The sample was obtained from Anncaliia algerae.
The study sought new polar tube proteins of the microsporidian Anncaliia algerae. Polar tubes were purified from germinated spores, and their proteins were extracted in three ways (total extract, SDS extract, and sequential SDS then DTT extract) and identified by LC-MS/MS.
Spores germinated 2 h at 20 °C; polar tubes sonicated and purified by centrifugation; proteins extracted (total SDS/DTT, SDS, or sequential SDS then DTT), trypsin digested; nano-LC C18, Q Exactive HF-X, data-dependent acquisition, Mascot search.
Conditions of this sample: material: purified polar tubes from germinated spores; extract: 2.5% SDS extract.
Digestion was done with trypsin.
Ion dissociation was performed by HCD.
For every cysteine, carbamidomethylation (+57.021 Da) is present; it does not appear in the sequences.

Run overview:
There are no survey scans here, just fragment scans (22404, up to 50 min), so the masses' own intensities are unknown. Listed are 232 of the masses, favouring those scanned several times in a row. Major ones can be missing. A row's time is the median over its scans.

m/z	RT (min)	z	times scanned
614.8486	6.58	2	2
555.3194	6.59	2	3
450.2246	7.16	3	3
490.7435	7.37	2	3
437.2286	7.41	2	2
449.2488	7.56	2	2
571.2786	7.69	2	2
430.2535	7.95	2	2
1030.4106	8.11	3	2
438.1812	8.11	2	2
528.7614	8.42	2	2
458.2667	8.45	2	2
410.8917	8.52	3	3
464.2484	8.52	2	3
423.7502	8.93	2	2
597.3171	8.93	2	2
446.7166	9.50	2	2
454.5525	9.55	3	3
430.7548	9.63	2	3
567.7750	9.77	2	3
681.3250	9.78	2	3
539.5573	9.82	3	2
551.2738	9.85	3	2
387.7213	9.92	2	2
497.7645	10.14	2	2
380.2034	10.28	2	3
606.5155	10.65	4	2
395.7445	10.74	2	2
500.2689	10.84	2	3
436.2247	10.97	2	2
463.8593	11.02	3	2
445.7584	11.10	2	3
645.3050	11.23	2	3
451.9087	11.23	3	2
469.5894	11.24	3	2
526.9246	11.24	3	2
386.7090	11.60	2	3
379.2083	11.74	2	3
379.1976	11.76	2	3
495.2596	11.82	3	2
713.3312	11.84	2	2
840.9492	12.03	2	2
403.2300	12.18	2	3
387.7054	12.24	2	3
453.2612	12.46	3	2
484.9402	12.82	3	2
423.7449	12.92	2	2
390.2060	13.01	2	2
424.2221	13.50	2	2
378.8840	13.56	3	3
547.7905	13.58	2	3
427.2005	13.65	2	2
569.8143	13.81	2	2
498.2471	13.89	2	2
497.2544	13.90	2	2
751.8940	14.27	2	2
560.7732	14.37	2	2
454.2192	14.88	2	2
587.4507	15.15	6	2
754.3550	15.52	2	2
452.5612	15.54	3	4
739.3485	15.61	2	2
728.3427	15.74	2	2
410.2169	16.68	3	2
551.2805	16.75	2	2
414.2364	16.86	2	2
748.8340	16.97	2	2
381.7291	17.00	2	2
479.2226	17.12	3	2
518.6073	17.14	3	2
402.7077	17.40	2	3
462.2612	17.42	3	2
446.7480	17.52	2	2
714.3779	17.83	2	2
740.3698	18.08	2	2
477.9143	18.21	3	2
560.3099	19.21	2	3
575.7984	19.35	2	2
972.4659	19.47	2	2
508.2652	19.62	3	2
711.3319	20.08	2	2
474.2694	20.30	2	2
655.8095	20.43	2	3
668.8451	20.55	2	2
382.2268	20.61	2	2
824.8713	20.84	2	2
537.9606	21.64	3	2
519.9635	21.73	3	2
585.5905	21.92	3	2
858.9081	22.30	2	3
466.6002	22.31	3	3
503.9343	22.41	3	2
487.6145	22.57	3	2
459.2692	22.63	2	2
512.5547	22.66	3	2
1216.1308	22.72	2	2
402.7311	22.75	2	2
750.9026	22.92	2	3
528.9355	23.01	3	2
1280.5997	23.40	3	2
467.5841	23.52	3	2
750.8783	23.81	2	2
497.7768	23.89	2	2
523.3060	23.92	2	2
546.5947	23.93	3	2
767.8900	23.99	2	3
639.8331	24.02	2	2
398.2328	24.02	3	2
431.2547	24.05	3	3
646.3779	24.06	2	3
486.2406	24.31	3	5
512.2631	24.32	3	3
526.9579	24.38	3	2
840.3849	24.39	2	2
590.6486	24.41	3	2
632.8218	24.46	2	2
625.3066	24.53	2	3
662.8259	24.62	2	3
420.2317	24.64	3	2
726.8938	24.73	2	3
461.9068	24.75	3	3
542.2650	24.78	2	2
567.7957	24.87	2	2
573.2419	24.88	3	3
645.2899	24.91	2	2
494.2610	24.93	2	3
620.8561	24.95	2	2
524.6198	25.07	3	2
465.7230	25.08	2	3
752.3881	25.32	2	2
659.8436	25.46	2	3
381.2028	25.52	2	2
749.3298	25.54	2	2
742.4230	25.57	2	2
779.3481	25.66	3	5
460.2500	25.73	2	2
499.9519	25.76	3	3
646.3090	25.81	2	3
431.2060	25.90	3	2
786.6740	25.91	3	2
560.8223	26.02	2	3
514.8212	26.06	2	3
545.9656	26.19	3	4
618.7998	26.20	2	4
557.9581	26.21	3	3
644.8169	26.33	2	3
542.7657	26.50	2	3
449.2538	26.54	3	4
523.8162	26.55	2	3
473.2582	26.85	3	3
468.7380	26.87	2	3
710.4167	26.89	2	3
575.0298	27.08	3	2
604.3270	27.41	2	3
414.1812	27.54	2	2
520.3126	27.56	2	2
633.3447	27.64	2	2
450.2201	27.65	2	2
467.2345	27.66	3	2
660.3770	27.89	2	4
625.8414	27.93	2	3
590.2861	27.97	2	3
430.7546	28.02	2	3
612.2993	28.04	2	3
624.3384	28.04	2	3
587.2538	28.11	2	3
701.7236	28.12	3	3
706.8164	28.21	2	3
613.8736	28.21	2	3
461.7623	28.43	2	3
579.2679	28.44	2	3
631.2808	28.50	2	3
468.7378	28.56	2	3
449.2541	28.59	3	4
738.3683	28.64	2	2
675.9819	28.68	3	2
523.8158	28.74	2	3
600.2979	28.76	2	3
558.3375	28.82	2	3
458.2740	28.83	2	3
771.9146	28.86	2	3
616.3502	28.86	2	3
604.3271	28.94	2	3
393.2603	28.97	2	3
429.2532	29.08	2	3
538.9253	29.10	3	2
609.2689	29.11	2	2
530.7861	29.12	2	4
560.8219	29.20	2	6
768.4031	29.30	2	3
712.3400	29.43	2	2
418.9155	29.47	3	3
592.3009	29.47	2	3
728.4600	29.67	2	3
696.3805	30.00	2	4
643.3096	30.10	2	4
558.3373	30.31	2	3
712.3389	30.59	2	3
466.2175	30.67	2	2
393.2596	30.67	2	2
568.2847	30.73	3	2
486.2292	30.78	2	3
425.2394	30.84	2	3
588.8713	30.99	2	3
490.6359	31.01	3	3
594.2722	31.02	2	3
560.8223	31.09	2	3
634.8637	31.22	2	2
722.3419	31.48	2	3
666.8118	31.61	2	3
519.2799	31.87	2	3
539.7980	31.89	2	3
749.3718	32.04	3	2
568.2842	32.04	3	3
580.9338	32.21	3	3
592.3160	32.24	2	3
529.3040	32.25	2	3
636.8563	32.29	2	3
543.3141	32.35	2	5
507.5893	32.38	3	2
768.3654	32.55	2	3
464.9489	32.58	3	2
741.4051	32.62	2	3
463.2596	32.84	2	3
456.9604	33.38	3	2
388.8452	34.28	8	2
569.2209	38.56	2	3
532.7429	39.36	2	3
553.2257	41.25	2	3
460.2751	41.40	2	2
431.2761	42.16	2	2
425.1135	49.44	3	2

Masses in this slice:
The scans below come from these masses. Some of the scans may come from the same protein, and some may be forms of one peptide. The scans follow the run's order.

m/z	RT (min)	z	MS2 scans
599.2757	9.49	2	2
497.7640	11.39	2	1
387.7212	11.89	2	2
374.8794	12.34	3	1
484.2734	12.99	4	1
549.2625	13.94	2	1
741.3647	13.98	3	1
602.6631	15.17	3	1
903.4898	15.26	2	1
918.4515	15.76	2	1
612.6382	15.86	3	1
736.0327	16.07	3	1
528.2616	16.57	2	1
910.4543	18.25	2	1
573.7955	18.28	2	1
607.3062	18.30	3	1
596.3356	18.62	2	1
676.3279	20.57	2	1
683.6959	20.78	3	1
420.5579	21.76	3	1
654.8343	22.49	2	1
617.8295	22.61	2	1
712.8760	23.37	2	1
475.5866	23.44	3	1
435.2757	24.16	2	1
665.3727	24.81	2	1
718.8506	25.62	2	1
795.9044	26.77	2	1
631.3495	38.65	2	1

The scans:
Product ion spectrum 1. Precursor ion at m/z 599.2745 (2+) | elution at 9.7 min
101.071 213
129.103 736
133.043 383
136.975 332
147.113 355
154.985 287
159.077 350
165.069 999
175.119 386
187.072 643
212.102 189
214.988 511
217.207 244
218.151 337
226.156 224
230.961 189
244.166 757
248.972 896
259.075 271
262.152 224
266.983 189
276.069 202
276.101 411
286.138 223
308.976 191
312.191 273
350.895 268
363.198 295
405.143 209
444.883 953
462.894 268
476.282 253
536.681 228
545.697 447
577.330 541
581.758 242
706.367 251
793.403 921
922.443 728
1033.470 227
Peaks accounted for: 175.119: y1, 262.152: y2, 363.198: y3, 476.282: y4, 577.330: y5, 706.367: y6, 793.403: y7, 922.443: y8, 276.101: b2, 405.143: b3, 1033.470: y9-NH3, 212.102: b2-CH4SO, 259.075: b2-NH3, 101.071: imm Q
Rank 1: M[+15.9949]QESETLTSR (99%)

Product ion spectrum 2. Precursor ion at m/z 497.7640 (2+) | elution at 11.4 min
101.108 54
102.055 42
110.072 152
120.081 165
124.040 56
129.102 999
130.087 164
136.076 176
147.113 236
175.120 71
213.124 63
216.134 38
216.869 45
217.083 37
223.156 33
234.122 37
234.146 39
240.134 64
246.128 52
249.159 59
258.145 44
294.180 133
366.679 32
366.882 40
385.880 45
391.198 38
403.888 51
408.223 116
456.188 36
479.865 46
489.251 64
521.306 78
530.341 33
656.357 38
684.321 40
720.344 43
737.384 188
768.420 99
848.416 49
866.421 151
Peaks accounted for: 147.113: y1, 294.180: y2, 408.223: y3, 521.306: y4, 737.384: y6, 866.421: y7, 258.145: b2, 848.416: b7, 129.102: y1-H2O, 130.087: y1-NH3, 391.198: y3-NH3, 720.344: y6-NH3, 240.134: b2-H2O, 684.321: b6-NH3, 101.108: a1, 489.251: p-NH3++, 217.083: internal ES, 102.055: imm E, 120.081: imm F
Rank 1: KESEINFK (99%)

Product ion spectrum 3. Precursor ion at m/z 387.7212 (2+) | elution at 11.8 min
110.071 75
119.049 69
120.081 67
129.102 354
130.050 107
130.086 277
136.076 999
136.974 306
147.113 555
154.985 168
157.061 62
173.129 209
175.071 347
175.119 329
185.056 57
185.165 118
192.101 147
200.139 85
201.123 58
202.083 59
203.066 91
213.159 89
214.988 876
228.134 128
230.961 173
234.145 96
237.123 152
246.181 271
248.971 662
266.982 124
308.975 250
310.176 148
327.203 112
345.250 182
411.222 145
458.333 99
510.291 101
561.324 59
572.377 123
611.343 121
Peaks accounted for: 147.113: y1, 246.181: y2, 345.250: y3, 458.333: y4, 572.377: y5, 203.066: b2, 129.102: y1-H2O, 130.086: y1-NH3, 185.056: b2-H2O, 175.071: a2, 327.203: internal NIV
Rank 1: DSNIVVK (90%)

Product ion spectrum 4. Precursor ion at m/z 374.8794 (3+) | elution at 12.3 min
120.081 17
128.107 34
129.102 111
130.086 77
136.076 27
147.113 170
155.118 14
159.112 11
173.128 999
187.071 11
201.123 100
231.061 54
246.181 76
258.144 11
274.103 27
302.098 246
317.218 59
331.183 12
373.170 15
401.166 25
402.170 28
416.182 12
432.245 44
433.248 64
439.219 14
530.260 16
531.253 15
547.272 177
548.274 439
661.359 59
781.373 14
Peaks accounted for: 147.113: y1, 439.219: y3, 781.373: y6, 129.102: y1-H2O, 130.086: y1-NH3, 258.144: y2-H2O, 136.076: imm Y
Rank 1: VIKDNLYEK with an M+1 precursor (80%); alternatively anything else (20%)

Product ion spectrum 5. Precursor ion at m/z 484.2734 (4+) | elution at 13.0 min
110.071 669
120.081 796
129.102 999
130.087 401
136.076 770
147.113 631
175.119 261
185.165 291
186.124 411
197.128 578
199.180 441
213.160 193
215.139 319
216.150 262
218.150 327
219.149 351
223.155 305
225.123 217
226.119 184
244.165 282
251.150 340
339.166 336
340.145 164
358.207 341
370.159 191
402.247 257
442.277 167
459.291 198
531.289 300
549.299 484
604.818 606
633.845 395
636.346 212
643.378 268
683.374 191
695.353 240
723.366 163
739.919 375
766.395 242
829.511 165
Peaks accounted for: 147.113: y1, 459.291: y4, 643.378: y6, 633.845: y11++, 683.374: y12++, 739.919: y13++, 129.102: y1-H2O, 130.087: y1-NH3, 225.123: b2-H2O, 339.166: b3-H2O, 215.139: a2, 110.071: imm H
Rank 1: ELNVLVTHEQKPSPSKK (90%)

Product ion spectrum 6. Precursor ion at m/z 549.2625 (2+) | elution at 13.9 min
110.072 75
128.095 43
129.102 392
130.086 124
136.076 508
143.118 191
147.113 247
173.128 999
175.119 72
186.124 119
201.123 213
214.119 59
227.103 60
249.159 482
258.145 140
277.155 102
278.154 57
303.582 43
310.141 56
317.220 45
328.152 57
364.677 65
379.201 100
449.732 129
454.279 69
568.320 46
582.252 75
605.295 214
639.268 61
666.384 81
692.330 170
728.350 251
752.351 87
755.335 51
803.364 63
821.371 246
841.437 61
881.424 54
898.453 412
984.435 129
Peaks accounted for: 147.113: y1, 278.154: y2, 379.201: y3, 605.295: y5, 692.330: y6, 821.371: y7, 984.435: y8, 277.155: b2, 129.102: y1-H2O, 130.086: y1-NH3, 803.364: y7-H2O, 249.159: a2, 310.141: internal PET-H2O, 328.152: internal PET, 136.076: imm Y
Rank 1: IYESPETMK (99%)

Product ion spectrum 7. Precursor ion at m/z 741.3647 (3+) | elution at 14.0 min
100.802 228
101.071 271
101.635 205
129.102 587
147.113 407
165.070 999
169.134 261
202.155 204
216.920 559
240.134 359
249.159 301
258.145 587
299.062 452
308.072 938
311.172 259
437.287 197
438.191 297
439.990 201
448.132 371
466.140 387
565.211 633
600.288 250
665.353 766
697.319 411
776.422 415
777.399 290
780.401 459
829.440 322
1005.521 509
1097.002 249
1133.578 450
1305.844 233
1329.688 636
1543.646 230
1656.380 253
Peaks accounted for: 147.113: y1, 1005.521: y9, 1133.578: y10, 1329.688: y12, 665.353: y12++, 829.440: y16++, 308.072: b2, 466.140: b4, 565.211: b5, 129.102: y1-H2O, 258.145: y2-H2O, 448.132: b4-H2O, 101.071: imm Q
Rank 1: M[+15.9949]CSAVVASAPVQTQAATKEEK (90%)

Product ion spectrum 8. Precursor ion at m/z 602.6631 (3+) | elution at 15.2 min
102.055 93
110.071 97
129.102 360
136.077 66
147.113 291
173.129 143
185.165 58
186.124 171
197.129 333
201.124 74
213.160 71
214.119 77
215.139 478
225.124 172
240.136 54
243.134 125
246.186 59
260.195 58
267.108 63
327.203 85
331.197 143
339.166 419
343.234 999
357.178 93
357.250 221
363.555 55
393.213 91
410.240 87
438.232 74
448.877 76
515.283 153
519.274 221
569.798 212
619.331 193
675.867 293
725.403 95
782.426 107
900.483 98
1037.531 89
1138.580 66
Compared with scan 5, this peptide measures about 128.10 Da lighter. Shared peaks include scan 5's y1. Shifted by that mass, divided by the ion's charge: that scan's y4 to 331.197 (y3 here), y6 to 515.283 (y5 here), y11++ to 569.798 (y10++ here), y12++ to 619.331 (y11++ here), y13++ to 675.867 (y12++ here).
Peaks accounted for: 147.113: y1, 331.197: y3, 515.283: y5, 900.483: y8, 1037.531: y9, 519.274: y9++, 1138.580: y10, 569.798: y10++, 619.331: y11++, 675.867: y12++, 725.403: y13++, 782.426: y14++, 243.134: b2, 357.178: b3, 129.102: y1-H2O, 225.124: b2-H2O, 339.166: b3-H2O, 438.232: b4-H2O, 102.055: a1, 215.139: a2, 173.129: internal VT-CO, 185.165: internal VL-CO, 186.124: internal NV-CO, 201.124: internal VT, 213.160: internal VL, 214.119: internal NV, 267.108: internal HE, 327.203: internal LNV, 410.240: internal KPSP, 110.071: imm H
Rank 1: ELNVLVTHEQKPSPSK (99%)

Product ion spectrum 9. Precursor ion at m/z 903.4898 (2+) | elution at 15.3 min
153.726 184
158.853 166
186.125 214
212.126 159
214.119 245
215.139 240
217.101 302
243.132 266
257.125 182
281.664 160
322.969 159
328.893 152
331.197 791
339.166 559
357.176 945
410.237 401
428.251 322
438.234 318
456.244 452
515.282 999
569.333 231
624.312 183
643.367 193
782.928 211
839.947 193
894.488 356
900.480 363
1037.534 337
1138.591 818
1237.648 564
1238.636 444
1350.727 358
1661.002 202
Same neutral mass as scan 8, in a different charge state and at about the same time. The peaks in common include scan 8's b2, b3, y3, y5, y8, y9 and y10.
Peaks accounted for: 331.197: y3, 515.282: y5, 643.367: y6, 900.480: y8, 1037.534: y9, 1138.591: y10, 1237.648: y11, 1350.727: y12, 243.132: b2, 357.176: b3, 456.244: b4, 569.333: b5, 339.166: b3-H2O, 438.234: b4-H2O, 215.139: a2, 428.251: a4, 894.488: p-H2O++, 186.125: internal NV-CO, 214.119: internal NV, 410.237: internal KPSP
Rank 1: ELNVLVTHEQKPSPSK (99%)

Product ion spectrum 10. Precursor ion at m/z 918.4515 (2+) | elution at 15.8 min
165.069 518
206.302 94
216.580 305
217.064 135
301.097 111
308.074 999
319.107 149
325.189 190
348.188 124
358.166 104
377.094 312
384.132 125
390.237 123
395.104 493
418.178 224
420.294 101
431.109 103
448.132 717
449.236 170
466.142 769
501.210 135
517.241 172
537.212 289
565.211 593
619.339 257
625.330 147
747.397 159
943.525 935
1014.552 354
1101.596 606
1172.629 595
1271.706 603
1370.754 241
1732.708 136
Against scan 7, this peptide measures about 386.18 Da lighter. Recurring here: that scan's b2, b4 and b5. Shifted by that mass: that scan's y9 to 619.339 (y6 here), y10 to 747.397 (y7 here), y12 to 943.525 (y9 here).
Peaks accounted for: 390.237: y4, 619.339: y6, 747.397: y7, 943.525: y9, 1014.552: y10, 1101.596: y11, 1172.629: y12, 1271.706: y13, 1370.754: y14, 308.074: b2, 395.104: b3, 466.142: b4, 565.211: b5, 377.094: b3-H2O, 448.132: b4-H2O, 501.210: b5-CH4SO, 537.212: a5, 301.097: internal CSA-H2O, 319.107: internal CSA, 325.189: internal PVQ, 418.178: internal CSAV, 625.330: internal PVQTQA
Rank 1: M[+15.9949]CSAVVASAPVQTQAATK (99%)

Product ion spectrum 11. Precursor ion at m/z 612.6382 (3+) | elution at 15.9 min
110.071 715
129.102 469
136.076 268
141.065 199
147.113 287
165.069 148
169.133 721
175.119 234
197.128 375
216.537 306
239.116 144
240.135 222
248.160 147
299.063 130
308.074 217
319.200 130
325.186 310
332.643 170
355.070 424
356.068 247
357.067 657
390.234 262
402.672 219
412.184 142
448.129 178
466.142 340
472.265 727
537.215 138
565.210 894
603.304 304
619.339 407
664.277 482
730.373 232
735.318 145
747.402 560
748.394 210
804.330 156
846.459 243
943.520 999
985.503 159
The same neutral mass as scan 10, at another charge and at about the same time. Shared peaks include scan 10's b2, b4, b5, y4, y6, y7 and y9.
Peaks accounted for: 147.113: y1, 248.160: y2, 319.200: y3, 390.234: y4, 619.339: y6, 747.402: y7, 846.459: y8, 943.520: y9, 472.265: y9++, 308.074: b2, 466.142: b4, 565.210: b5, 664.277: b6, 735.318: b7, 129.102: y1-H2O, 730.373: y7-NH3, 448.129: b4-H2O, 804.330: b8-H2O, 537.215: a5, 169.133: internal PV-CO, 197.128: internal PV, 325.186: internal PVQ
Rank 1: M[+15.9949]CSAVVASAPVQTQAATK (99%)

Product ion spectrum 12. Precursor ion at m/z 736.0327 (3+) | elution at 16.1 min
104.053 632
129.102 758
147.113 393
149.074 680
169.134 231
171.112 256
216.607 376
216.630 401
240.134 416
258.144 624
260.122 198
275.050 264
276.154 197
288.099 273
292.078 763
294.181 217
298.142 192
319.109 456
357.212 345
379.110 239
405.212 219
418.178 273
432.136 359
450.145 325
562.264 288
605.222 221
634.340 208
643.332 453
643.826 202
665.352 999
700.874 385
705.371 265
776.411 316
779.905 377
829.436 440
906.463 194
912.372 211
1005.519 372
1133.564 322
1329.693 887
Against scan 7, the neutral mass is about 16.00 Da lighter. Shared peaks include that scan's y1, y9, y10, y12, y12++ and y16++. Moved by the same mass: scan 7's b2 to 292.078, b4 to 450.145.
Peaks accounted for: 147.113: y1, 276.154: y2, 634.340: y5, 705.371: y6, 776.411: y7, 1005.519: y9, 1133.564: y10, 1329.693: y12, 665.352: y12++, 700.874: y13++, 779.905: y15++, 829.436: y16++, 292.078: b2, 379.110: b3, 450.145: b4, 129.102: y1-H2O, 258.144: y2-H2O, 432.136: b4-H2O, 171.112: internal AV, 319.109: internal CSA, 357.212: internal SAVV, 104.053: imm M
Rank 1: MCSAVVASAPVQTQAATKEEK (99%)

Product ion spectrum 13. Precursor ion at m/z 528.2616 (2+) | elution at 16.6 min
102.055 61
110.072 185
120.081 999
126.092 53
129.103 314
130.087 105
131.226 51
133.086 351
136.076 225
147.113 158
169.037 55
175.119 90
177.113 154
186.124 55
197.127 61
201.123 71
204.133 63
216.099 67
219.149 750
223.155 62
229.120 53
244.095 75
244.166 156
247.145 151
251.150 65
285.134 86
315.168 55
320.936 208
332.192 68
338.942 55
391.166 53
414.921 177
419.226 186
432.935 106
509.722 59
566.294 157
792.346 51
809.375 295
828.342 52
Peaks accounted for: 147.113: y1, 204.133: y2, 332.192: y3, 419.226: y4, 566.294: y5, 809.375: y7, 247.145: b2, 129.103: y1-H2O, 130.087: y1-NH3, 186.124: y2-H2O, 315.168: y3-NH3, 792.346: y7-NH3, 219.149: a2, 216.099: internal SQ, 244.095: internal NE, 102.055: imm E, 120.081: imm F
Rank 1: FVNEFSQGK (99%)

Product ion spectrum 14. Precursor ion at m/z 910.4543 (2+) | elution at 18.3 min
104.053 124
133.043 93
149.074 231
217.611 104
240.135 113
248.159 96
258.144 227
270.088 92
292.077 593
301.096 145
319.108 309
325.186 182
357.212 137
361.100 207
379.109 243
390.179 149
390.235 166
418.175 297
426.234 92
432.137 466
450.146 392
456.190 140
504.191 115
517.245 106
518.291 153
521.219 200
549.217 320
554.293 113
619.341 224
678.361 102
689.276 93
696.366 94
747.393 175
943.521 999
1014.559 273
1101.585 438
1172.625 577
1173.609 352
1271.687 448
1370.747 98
Compared with scan 10, this peptide measures about 15.99 Da lighter. Recurring here: that scan's y6, y7, y9, y10, y11, y12, y13 and y14. Moved by the same mass: that scan's b2 to 292.077, b3 to 379.109, b4 to 450.146, b5 to 549.217.
Peaks accounted for: 248.159: y2, 390.235: y4, 518.291: y5, 619.341: y6, 747.393: y7, 943.521: y9, 1014.559: y10, 1101.585: y11, 1172.625: y12, 1271.687: y13, 1370.747: y14, 292.077: b2, 379.109: b3, 450.146: b4, 549.217: b5, 361.100: b3-H2O, 432.137: b4-H2O, 521.219: a5, 240.135: internal SAV-H2O, 258.144: internal SAV, 301.096: internal CSA-H2O, 319.108: internal CSA, 325.186: internal PVQ, 357.212: internal SAVV, 418.175: internal CSAV, 426.234: internal PVQT, 554.293: internal PVQTQ, 104.053: imm M, 133.043: imm C(cam)
Rank 1: MCSAVVASAPVQTQAATK (99%)

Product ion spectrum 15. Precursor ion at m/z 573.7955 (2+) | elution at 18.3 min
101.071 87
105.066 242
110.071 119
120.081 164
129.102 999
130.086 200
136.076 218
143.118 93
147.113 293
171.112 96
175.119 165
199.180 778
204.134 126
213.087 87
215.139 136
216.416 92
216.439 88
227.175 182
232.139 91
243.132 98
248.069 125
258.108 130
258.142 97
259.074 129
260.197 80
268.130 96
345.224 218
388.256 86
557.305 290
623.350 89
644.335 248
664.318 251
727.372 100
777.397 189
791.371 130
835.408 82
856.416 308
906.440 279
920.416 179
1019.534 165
Peaks accounted for: 175.119: y1, 232.139: y2, 345.224: y3, 557.305: y5, 644.335: y6, 791.371: y7, 920.416: y8, 227.175: b2, 727.372: y7-CH4SO, 856.416: y8-CH4SO, 199.180: a2
Rank 1: LIEM[+15.9949]SPDLGR (99%)

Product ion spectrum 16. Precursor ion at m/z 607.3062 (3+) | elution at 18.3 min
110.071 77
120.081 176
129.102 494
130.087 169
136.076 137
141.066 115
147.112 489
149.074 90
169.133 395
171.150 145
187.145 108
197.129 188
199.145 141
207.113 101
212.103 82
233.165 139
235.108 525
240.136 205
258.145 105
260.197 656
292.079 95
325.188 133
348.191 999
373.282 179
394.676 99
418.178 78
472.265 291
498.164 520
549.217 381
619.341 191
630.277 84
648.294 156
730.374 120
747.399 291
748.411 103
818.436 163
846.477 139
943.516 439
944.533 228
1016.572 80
Same neutral mass as scan 14, in a different charge state and at about the same time. Recurring here: scan 14's b2, b5, y6, y7 and y9.
Peaks accounted for: 147.112: y1, 619.341: y6, 747.399: y7, 846.477: y8, 943.516: y9, 472.265: y9++, 292.079: b2, 549.217: b5, 648.294: b6, 129.102: y1-H2O, 130.087: y1-NH3, 730.374: y7-NH3, 630.277: b6-H2O, 240.136: internal SAV-H2O, 258.145: internal SAV, 325.188: internal PVQ, 418.178: internal CSAV
Rank 1: MCSAVVASAPVQTQAATK (90%)

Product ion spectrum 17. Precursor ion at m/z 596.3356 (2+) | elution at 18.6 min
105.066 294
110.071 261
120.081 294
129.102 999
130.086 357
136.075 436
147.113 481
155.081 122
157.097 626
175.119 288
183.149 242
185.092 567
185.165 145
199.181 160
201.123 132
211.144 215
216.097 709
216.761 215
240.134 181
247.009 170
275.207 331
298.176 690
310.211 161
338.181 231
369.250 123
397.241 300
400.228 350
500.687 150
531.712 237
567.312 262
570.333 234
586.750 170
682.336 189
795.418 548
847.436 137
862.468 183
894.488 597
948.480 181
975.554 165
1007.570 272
Peaks accounted for: 147.113: y1, 275.207: y2, 567.312: y4, 682.336: y5, 795.418: y6, 894.488: y7, 1007.570: y8, 185.092: b2, 298.176: b3, 397.241: b4, 129.102: y1-H2O, 130.086: y1-NH3, 157.097: a2, 369.250: a4, 183.149: internal PL-CO, 211.144: internal PL, 310.211: internal PLV, 136.075: imm Y
Rank 1: SPLVLDYEKK (99%)

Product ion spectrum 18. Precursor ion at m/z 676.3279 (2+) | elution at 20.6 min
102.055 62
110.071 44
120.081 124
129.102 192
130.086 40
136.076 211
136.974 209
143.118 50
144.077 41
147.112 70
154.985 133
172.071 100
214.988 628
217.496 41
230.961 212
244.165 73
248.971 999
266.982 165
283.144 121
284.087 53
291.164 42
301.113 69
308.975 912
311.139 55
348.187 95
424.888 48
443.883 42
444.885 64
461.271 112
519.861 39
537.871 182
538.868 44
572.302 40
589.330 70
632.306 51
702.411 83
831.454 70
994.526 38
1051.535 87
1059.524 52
Peaks accounted for: 147.112: y1, 291.164: y3, 348.187: y4, 461.271: y5, 589.330: y6, 702.411: y7, 831.454: y8, 994.526: y9, 1051.535: y10, 172.071: b2, 301.113: b3, 129.102: y1-H2O, 130.086: y1-NH3, 572.302: y6-NH3, 284.087: b3-NH3, 144.077: a2, 102.055: imm E, 136.076: imm Y
Rank 1: NGEGYEIQIGGSK (99%)

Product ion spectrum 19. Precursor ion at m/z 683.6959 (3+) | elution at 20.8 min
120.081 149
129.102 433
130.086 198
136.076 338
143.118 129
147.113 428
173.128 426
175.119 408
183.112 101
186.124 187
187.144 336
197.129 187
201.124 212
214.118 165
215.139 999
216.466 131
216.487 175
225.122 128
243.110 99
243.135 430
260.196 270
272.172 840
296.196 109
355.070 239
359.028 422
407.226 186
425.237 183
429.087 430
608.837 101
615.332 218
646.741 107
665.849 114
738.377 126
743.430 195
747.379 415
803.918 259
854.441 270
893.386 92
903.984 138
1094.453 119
Peaks accounted for: 147.113: y1, 260.196: y2, 615.332: y5, 743.430: y6, 665.849: y11++, 747.379: y12++, 803.918: y13++, 854.441: y14++, 903.984: y15++, 243.135: b2, 129.102: y1-H2O, 130.086: y1-NH3, 738.377: y12-H2O++, 225.122: b2-H2O, 425.237: b4-H2O, 215.139: a2, 173.128: internal VT-CO, 183.112: internal VT-H2O, 201.124: internal VT, 136.076: imm Y
Rank 1: ELVTIYDTENKKPEEIK (99%)

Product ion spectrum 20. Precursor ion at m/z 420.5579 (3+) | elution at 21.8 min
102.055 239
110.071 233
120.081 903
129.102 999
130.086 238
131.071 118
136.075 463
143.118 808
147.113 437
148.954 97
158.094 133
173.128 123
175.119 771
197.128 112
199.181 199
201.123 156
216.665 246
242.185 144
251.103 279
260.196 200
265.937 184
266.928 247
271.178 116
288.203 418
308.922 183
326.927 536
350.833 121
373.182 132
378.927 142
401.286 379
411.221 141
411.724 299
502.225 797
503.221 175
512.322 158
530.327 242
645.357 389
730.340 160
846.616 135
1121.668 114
Peaks accounted for: 175.119: y1, 288.203: y2, 401.286: y3, 530.327: y4, 645.357: y5, 373.182: b3, 502.225: b4, 730.340: b6, 158.094: y1-NH3, 271.178: y2-NH3, 512.322: y4-H2O, 102.055: imm E
Rank 1: SREEIDELIR (99%)

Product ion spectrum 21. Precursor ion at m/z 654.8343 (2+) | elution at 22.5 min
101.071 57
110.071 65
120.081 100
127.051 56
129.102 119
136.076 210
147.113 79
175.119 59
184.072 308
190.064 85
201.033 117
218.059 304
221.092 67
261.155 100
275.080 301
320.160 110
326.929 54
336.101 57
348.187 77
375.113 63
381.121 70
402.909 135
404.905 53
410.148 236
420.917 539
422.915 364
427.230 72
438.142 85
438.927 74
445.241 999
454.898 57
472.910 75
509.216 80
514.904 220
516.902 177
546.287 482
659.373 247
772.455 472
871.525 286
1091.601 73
Peaks accounted for: 147.113: y1, 261.155: y3, 348.187: y4, 445.241: y5, 546.287: y6, 659.373: y7, 772.455: y8, 871.525: y9, 1091.601: y11, 218.059: b2, 275.080: b3, 438.142: b4, 129.102: y1-H2O, 427.230: y5-H2O, 190.064: a2, 410.148: a4, 221.092: internal GY, 320.160: internal GYV, 381.121: internal CGY, 136.076: imm Y
Rank 1: GCGYVLITPSGGK (99%)

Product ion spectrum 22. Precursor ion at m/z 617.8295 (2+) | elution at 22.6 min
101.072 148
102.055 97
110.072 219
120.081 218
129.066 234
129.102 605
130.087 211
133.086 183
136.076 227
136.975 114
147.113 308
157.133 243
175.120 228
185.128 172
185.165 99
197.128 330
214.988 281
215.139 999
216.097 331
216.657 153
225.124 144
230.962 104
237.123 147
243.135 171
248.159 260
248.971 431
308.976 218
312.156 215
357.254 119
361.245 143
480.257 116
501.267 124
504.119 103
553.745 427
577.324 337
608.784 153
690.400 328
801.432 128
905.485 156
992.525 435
Peaks accounted for: 147.113: y1, 248.159: y2, 361.245: y3, 577.324: y5, 690.400: y6, 905.485: y8, 992.525: y9, 243.135: b2, 129.102: y1-H2O, 130.087: y1-NH3, 801.432: y7-NH3, 225.124: b2-H2O, 312.156: b3-H2O, 102.055: a1, 215.139: a2, 216.097: internal SQ, 101.072: imm Q
Rank 1: EISSQLSEITK (99%)

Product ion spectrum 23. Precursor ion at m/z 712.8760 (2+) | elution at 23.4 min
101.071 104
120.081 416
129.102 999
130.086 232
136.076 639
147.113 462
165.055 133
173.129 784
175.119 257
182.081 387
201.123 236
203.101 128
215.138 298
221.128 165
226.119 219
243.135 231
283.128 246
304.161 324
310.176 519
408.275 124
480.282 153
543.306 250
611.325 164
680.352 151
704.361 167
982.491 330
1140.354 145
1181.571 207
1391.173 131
Peaks accounted for: 147.113: y1, 310.176: y2, 480.282: y4, 611.325: y5, 982.491: y8, 201.123: b2, 129.102: y1-H2O, 130.086: y1-NH3, 173.129: a2, 704.361: p-NH3++, 215.138: internal EI-CO, 243.135: internal EI, 136.076: imm Y
Rank 1: SLNKEEIMGLYK (99%)

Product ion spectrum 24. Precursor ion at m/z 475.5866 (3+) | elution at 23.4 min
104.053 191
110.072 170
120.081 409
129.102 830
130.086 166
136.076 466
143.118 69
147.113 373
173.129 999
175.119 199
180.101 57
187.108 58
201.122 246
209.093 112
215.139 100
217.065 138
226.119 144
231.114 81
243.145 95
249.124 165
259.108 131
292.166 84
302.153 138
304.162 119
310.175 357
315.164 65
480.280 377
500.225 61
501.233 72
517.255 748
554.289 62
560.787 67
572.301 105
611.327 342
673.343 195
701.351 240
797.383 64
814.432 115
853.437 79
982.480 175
Same neutral mass as scan 23, at another charge and at about the same time. The peaks in common include that scan's b2, y1, y2, y4, y5 and y8.
Peaks accounted for: 147.113: y1, 310.175: y2, 480.280: y4, 611.327: y5, 853.437: y7, 982.480: y8, 201.122: b2, 315.164: b3, 572.301: b5, 701.351: b6, 814.432: b7, 129.102: y1-H2O, 130.086: y1-NH3, 292.166: y2-H2O, 554.289: b5-H2O, 173.129: a2, 243.145: internal NK, 302.153: internal IMG, 104.053: imm M, 136.076: imm Y
Rank 1: SLNKEEIMGLYK (99%)

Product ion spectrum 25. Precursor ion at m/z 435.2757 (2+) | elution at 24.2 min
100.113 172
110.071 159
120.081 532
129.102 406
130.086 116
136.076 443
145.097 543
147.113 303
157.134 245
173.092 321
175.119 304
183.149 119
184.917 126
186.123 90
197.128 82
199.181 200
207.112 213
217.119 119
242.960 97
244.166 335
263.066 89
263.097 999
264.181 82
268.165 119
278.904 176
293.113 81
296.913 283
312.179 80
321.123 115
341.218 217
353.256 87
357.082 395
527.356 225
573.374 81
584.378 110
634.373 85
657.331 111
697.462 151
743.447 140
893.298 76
Peaks accounted for: 147.113: y1, 244.166: y2, 584.378: y5, 697.462: y6, 173.092: b2, 129.102: y1-H2O, 130.086: y1-NH3, 268.165: b3-H2O, 145.097: a2, 341.218: internal LIN
Rank 1: TALINLPK (95%)

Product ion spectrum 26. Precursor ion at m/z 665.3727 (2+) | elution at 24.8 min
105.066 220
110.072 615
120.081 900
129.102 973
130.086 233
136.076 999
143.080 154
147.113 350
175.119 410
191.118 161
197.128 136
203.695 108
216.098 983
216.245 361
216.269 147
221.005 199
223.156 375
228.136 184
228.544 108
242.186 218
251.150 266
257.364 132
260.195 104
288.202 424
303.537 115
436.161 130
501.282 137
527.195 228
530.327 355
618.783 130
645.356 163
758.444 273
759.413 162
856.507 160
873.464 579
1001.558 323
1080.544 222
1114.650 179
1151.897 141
Peaks accounted for: 175.119: y1, 288.202: y2, 530.327: y4, 645.356: y5, 758.444: y6, 873.464: y7, 1001.558: y8, 501.282: y8++, 1114.650: y9, 216.098: b2
Rank 1: SQIKDLDIEIR (99%)

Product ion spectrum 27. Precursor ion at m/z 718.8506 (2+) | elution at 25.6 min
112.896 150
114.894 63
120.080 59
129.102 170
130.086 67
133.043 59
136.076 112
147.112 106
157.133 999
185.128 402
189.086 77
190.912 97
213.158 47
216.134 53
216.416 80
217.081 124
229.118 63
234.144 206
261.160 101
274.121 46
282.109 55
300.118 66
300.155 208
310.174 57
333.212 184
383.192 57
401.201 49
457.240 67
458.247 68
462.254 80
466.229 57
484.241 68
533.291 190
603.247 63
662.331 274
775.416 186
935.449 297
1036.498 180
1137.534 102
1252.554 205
Peaks accounted for: 147.112: y1, 234.144: y2, 333.212: y3, 462.254: y4, 533.291: y5, 662.331: y6, 775.416: y7, 935.449: y8, 1036.498: y9, 1137.534: y10, 1252.554: y11, 185.128: b2, 300.155: b3, 401.201: b4, 129.102: y1-H2O, 130.086: y1-NH3, 216.134: y2-H2O, 383.192: b4-H2O, 484.241: b5-H2O, 157.133: a2, 189.086: internal DT-CO, 217.081: internal DT, 229.118: internal LD, 274.121: internal CI, 133.043: imm C(cam)
Rank 1: ALDTTCIEAEVSK (99%)

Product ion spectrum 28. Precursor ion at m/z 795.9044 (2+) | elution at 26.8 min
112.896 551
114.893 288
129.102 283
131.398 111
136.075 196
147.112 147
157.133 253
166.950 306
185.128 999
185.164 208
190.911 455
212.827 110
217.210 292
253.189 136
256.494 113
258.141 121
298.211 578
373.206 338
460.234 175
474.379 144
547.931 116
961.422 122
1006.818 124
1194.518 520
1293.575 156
Peaks accounted for: 147.112: y1, 373.206: y3, 460.234: y4, 1194.518: y10, 1293.575: y11, 185.128: b2, 298.211: b3, 129.102: y1-H2O, 258.141: y2-H2O, 961.422: y8-NH3, 157.133: a2
Rank 1: IALVSEQENFSPEK (90%)

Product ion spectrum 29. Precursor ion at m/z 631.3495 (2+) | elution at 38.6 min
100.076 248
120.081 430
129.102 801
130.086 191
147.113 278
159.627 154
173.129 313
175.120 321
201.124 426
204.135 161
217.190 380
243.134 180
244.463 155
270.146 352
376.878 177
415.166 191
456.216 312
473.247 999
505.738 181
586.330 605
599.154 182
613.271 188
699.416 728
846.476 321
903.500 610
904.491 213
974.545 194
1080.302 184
Peaks accounted for: 175.120: y1, 473.247: y4, 586.330: y5, 699.416: y6, 846.476: y7, 903.500: y8, 974.545: y9, 201.124: b2, 456.216: y4-NH3, 270.146: b3-H2O, 173.129: a2, 120.081: imm F
Rank 1: LSSAGFIIPNSR (99%)

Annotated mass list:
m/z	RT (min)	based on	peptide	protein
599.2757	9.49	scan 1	M[+15.9949]QESETLTSR	ER lumen protein-retaining receptor (A0A059F2J6)
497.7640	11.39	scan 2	KESEINFK	Uncharacterized protein (A0A059EXF8)
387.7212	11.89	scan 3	DSNIVVK	40S ribosomal protein S24 (A0A059EZ52)
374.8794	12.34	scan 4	VIKDNLYEK with an M+1 precursor (uncertain)	Uncharacterized protein (A0A059EXF8), if the peptide is right
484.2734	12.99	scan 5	ELNVLVTHEQKPSPSKK	40S ribosomal protein S24 (A0A059EZ52)
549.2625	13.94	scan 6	IYESPETMK	40S ribosomal protein S24 (A0A059EZ52)
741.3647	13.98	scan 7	M[+15.9949]CSAVVASAPVQTQAATKEEK	60S acidic ribosomal protein P2 (A0A059F175)
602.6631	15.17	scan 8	ELNVLVTHEQKPSPSK	40S ribosomal protein S24 (A0A059EZ52)
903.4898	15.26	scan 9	ELNVLVTHEQKPSPSK	40S ribosomal protein S24 (A0A059EZ52)
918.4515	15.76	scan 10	M[+15.9949]CSAVVASAPVQTQAATK	60S acidic ribosomal protein P2 (A0A059F175)
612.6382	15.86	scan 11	M[+15.9949]CSAVVASAPVQTQAATK	60S acidic ribosomal protein P2 (A0A059F175)
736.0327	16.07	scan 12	MCSAVVASAPVQTQAATKEEK	60S acidic ribosomal protein P2 (A0A059F175)
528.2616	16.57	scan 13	FVNEFSQGK	ATP-dependent RNA helicase (A0A059F1E7)
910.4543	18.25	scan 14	MCSAVVASAPVQTQAATK	60S acidic ribosomal protein P2 (A0A059F175)
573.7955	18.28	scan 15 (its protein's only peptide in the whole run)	LIEM[+15.9949]SPDLGR	Uncharacterized protein (A0A059EZ75) (rests on one peptide)
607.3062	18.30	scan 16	MCSAVVASAPVQTQAATK	60S acidic ribosomal protein P2 (A0A059F175)
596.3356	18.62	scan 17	SPLVLDYEKK	Uncharacterized protein (A0A059EXF8)
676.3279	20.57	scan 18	NGEGYEIQIGGSK	Ricin B lectin domain-containing protein (A0A059EYY8)
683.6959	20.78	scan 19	ELVTIYDTENKKPEEIK	ATP-dependent RNA helicase (A0A059F1E7)
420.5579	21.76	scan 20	SREEIDELIR	Uncharacterized protein (A0A059EXF8)
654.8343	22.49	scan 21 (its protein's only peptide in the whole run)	GCGYVLITPSGGK	40S ribosomal protein S27 (A0A059EXA9) (rests on one peptide)
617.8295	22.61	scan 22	EISSQLSEITK	Uncharacterized protein (A0A059EXF8)
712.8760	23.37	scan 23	SLNKEEIMGLYK	60S acidic ribosomal protein P2 (A0A059F175)
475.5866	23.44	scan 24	SLNKEEIMGLYK	60S acidic ribosomal protein P2 (A0A059F175)
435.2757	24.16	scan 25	TALINLPK	Uncharacterized protein (A0A059EXF8)
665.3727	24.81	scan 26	SQIKDLDIEIR	Uncharacterized protein (A0A059EXF8)
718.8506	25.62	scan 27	ALDTTCIEAEVSK	60S acidic ribosomal protein P2 (A0A059F175)
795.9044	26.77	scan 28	IALVSEQENFSPEK	Uncharacterized protein (A0A059EXF8)
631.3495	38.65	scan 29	LSSAGFIIPNSR	Uncharacterized protein (A0A059EXF8)

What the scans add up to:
- Scans 2, 17, 20, 22, 25, 26, 28 and 29: 8 peptides of Uncharacterized protein (H312_03032, A0A059EXF8). These scans cover residues 59-69, 114-121, 134-144, 205-214, 275-288, 294-301 and 315-334 of its 391 residues. Scan 4 may belong here too.
- Scans 3, 5, 6, 8 and 9: 4 peptides of 40S ribosomal protein S24 (H312_02605, A0A059EZ52). These scans cover residues 6-22, 36-42 and 59-67 of its 109 residues.
- Scans 7, 10, 11, 12, 14, 16, 23, 24 and 27: 4 peptides of 60S acidic ribosomal protein P2 (H312_01812, A0A059F175). These scans cover residues 9-33 and 54-74 of its 94 residues.
- Scans 13 and 19: 2 peptides of ATP-dependent RNA helicase (H312_01502, A0A059F1E7). These scans cover residues 260-276 and 342-350 of its 450 residues.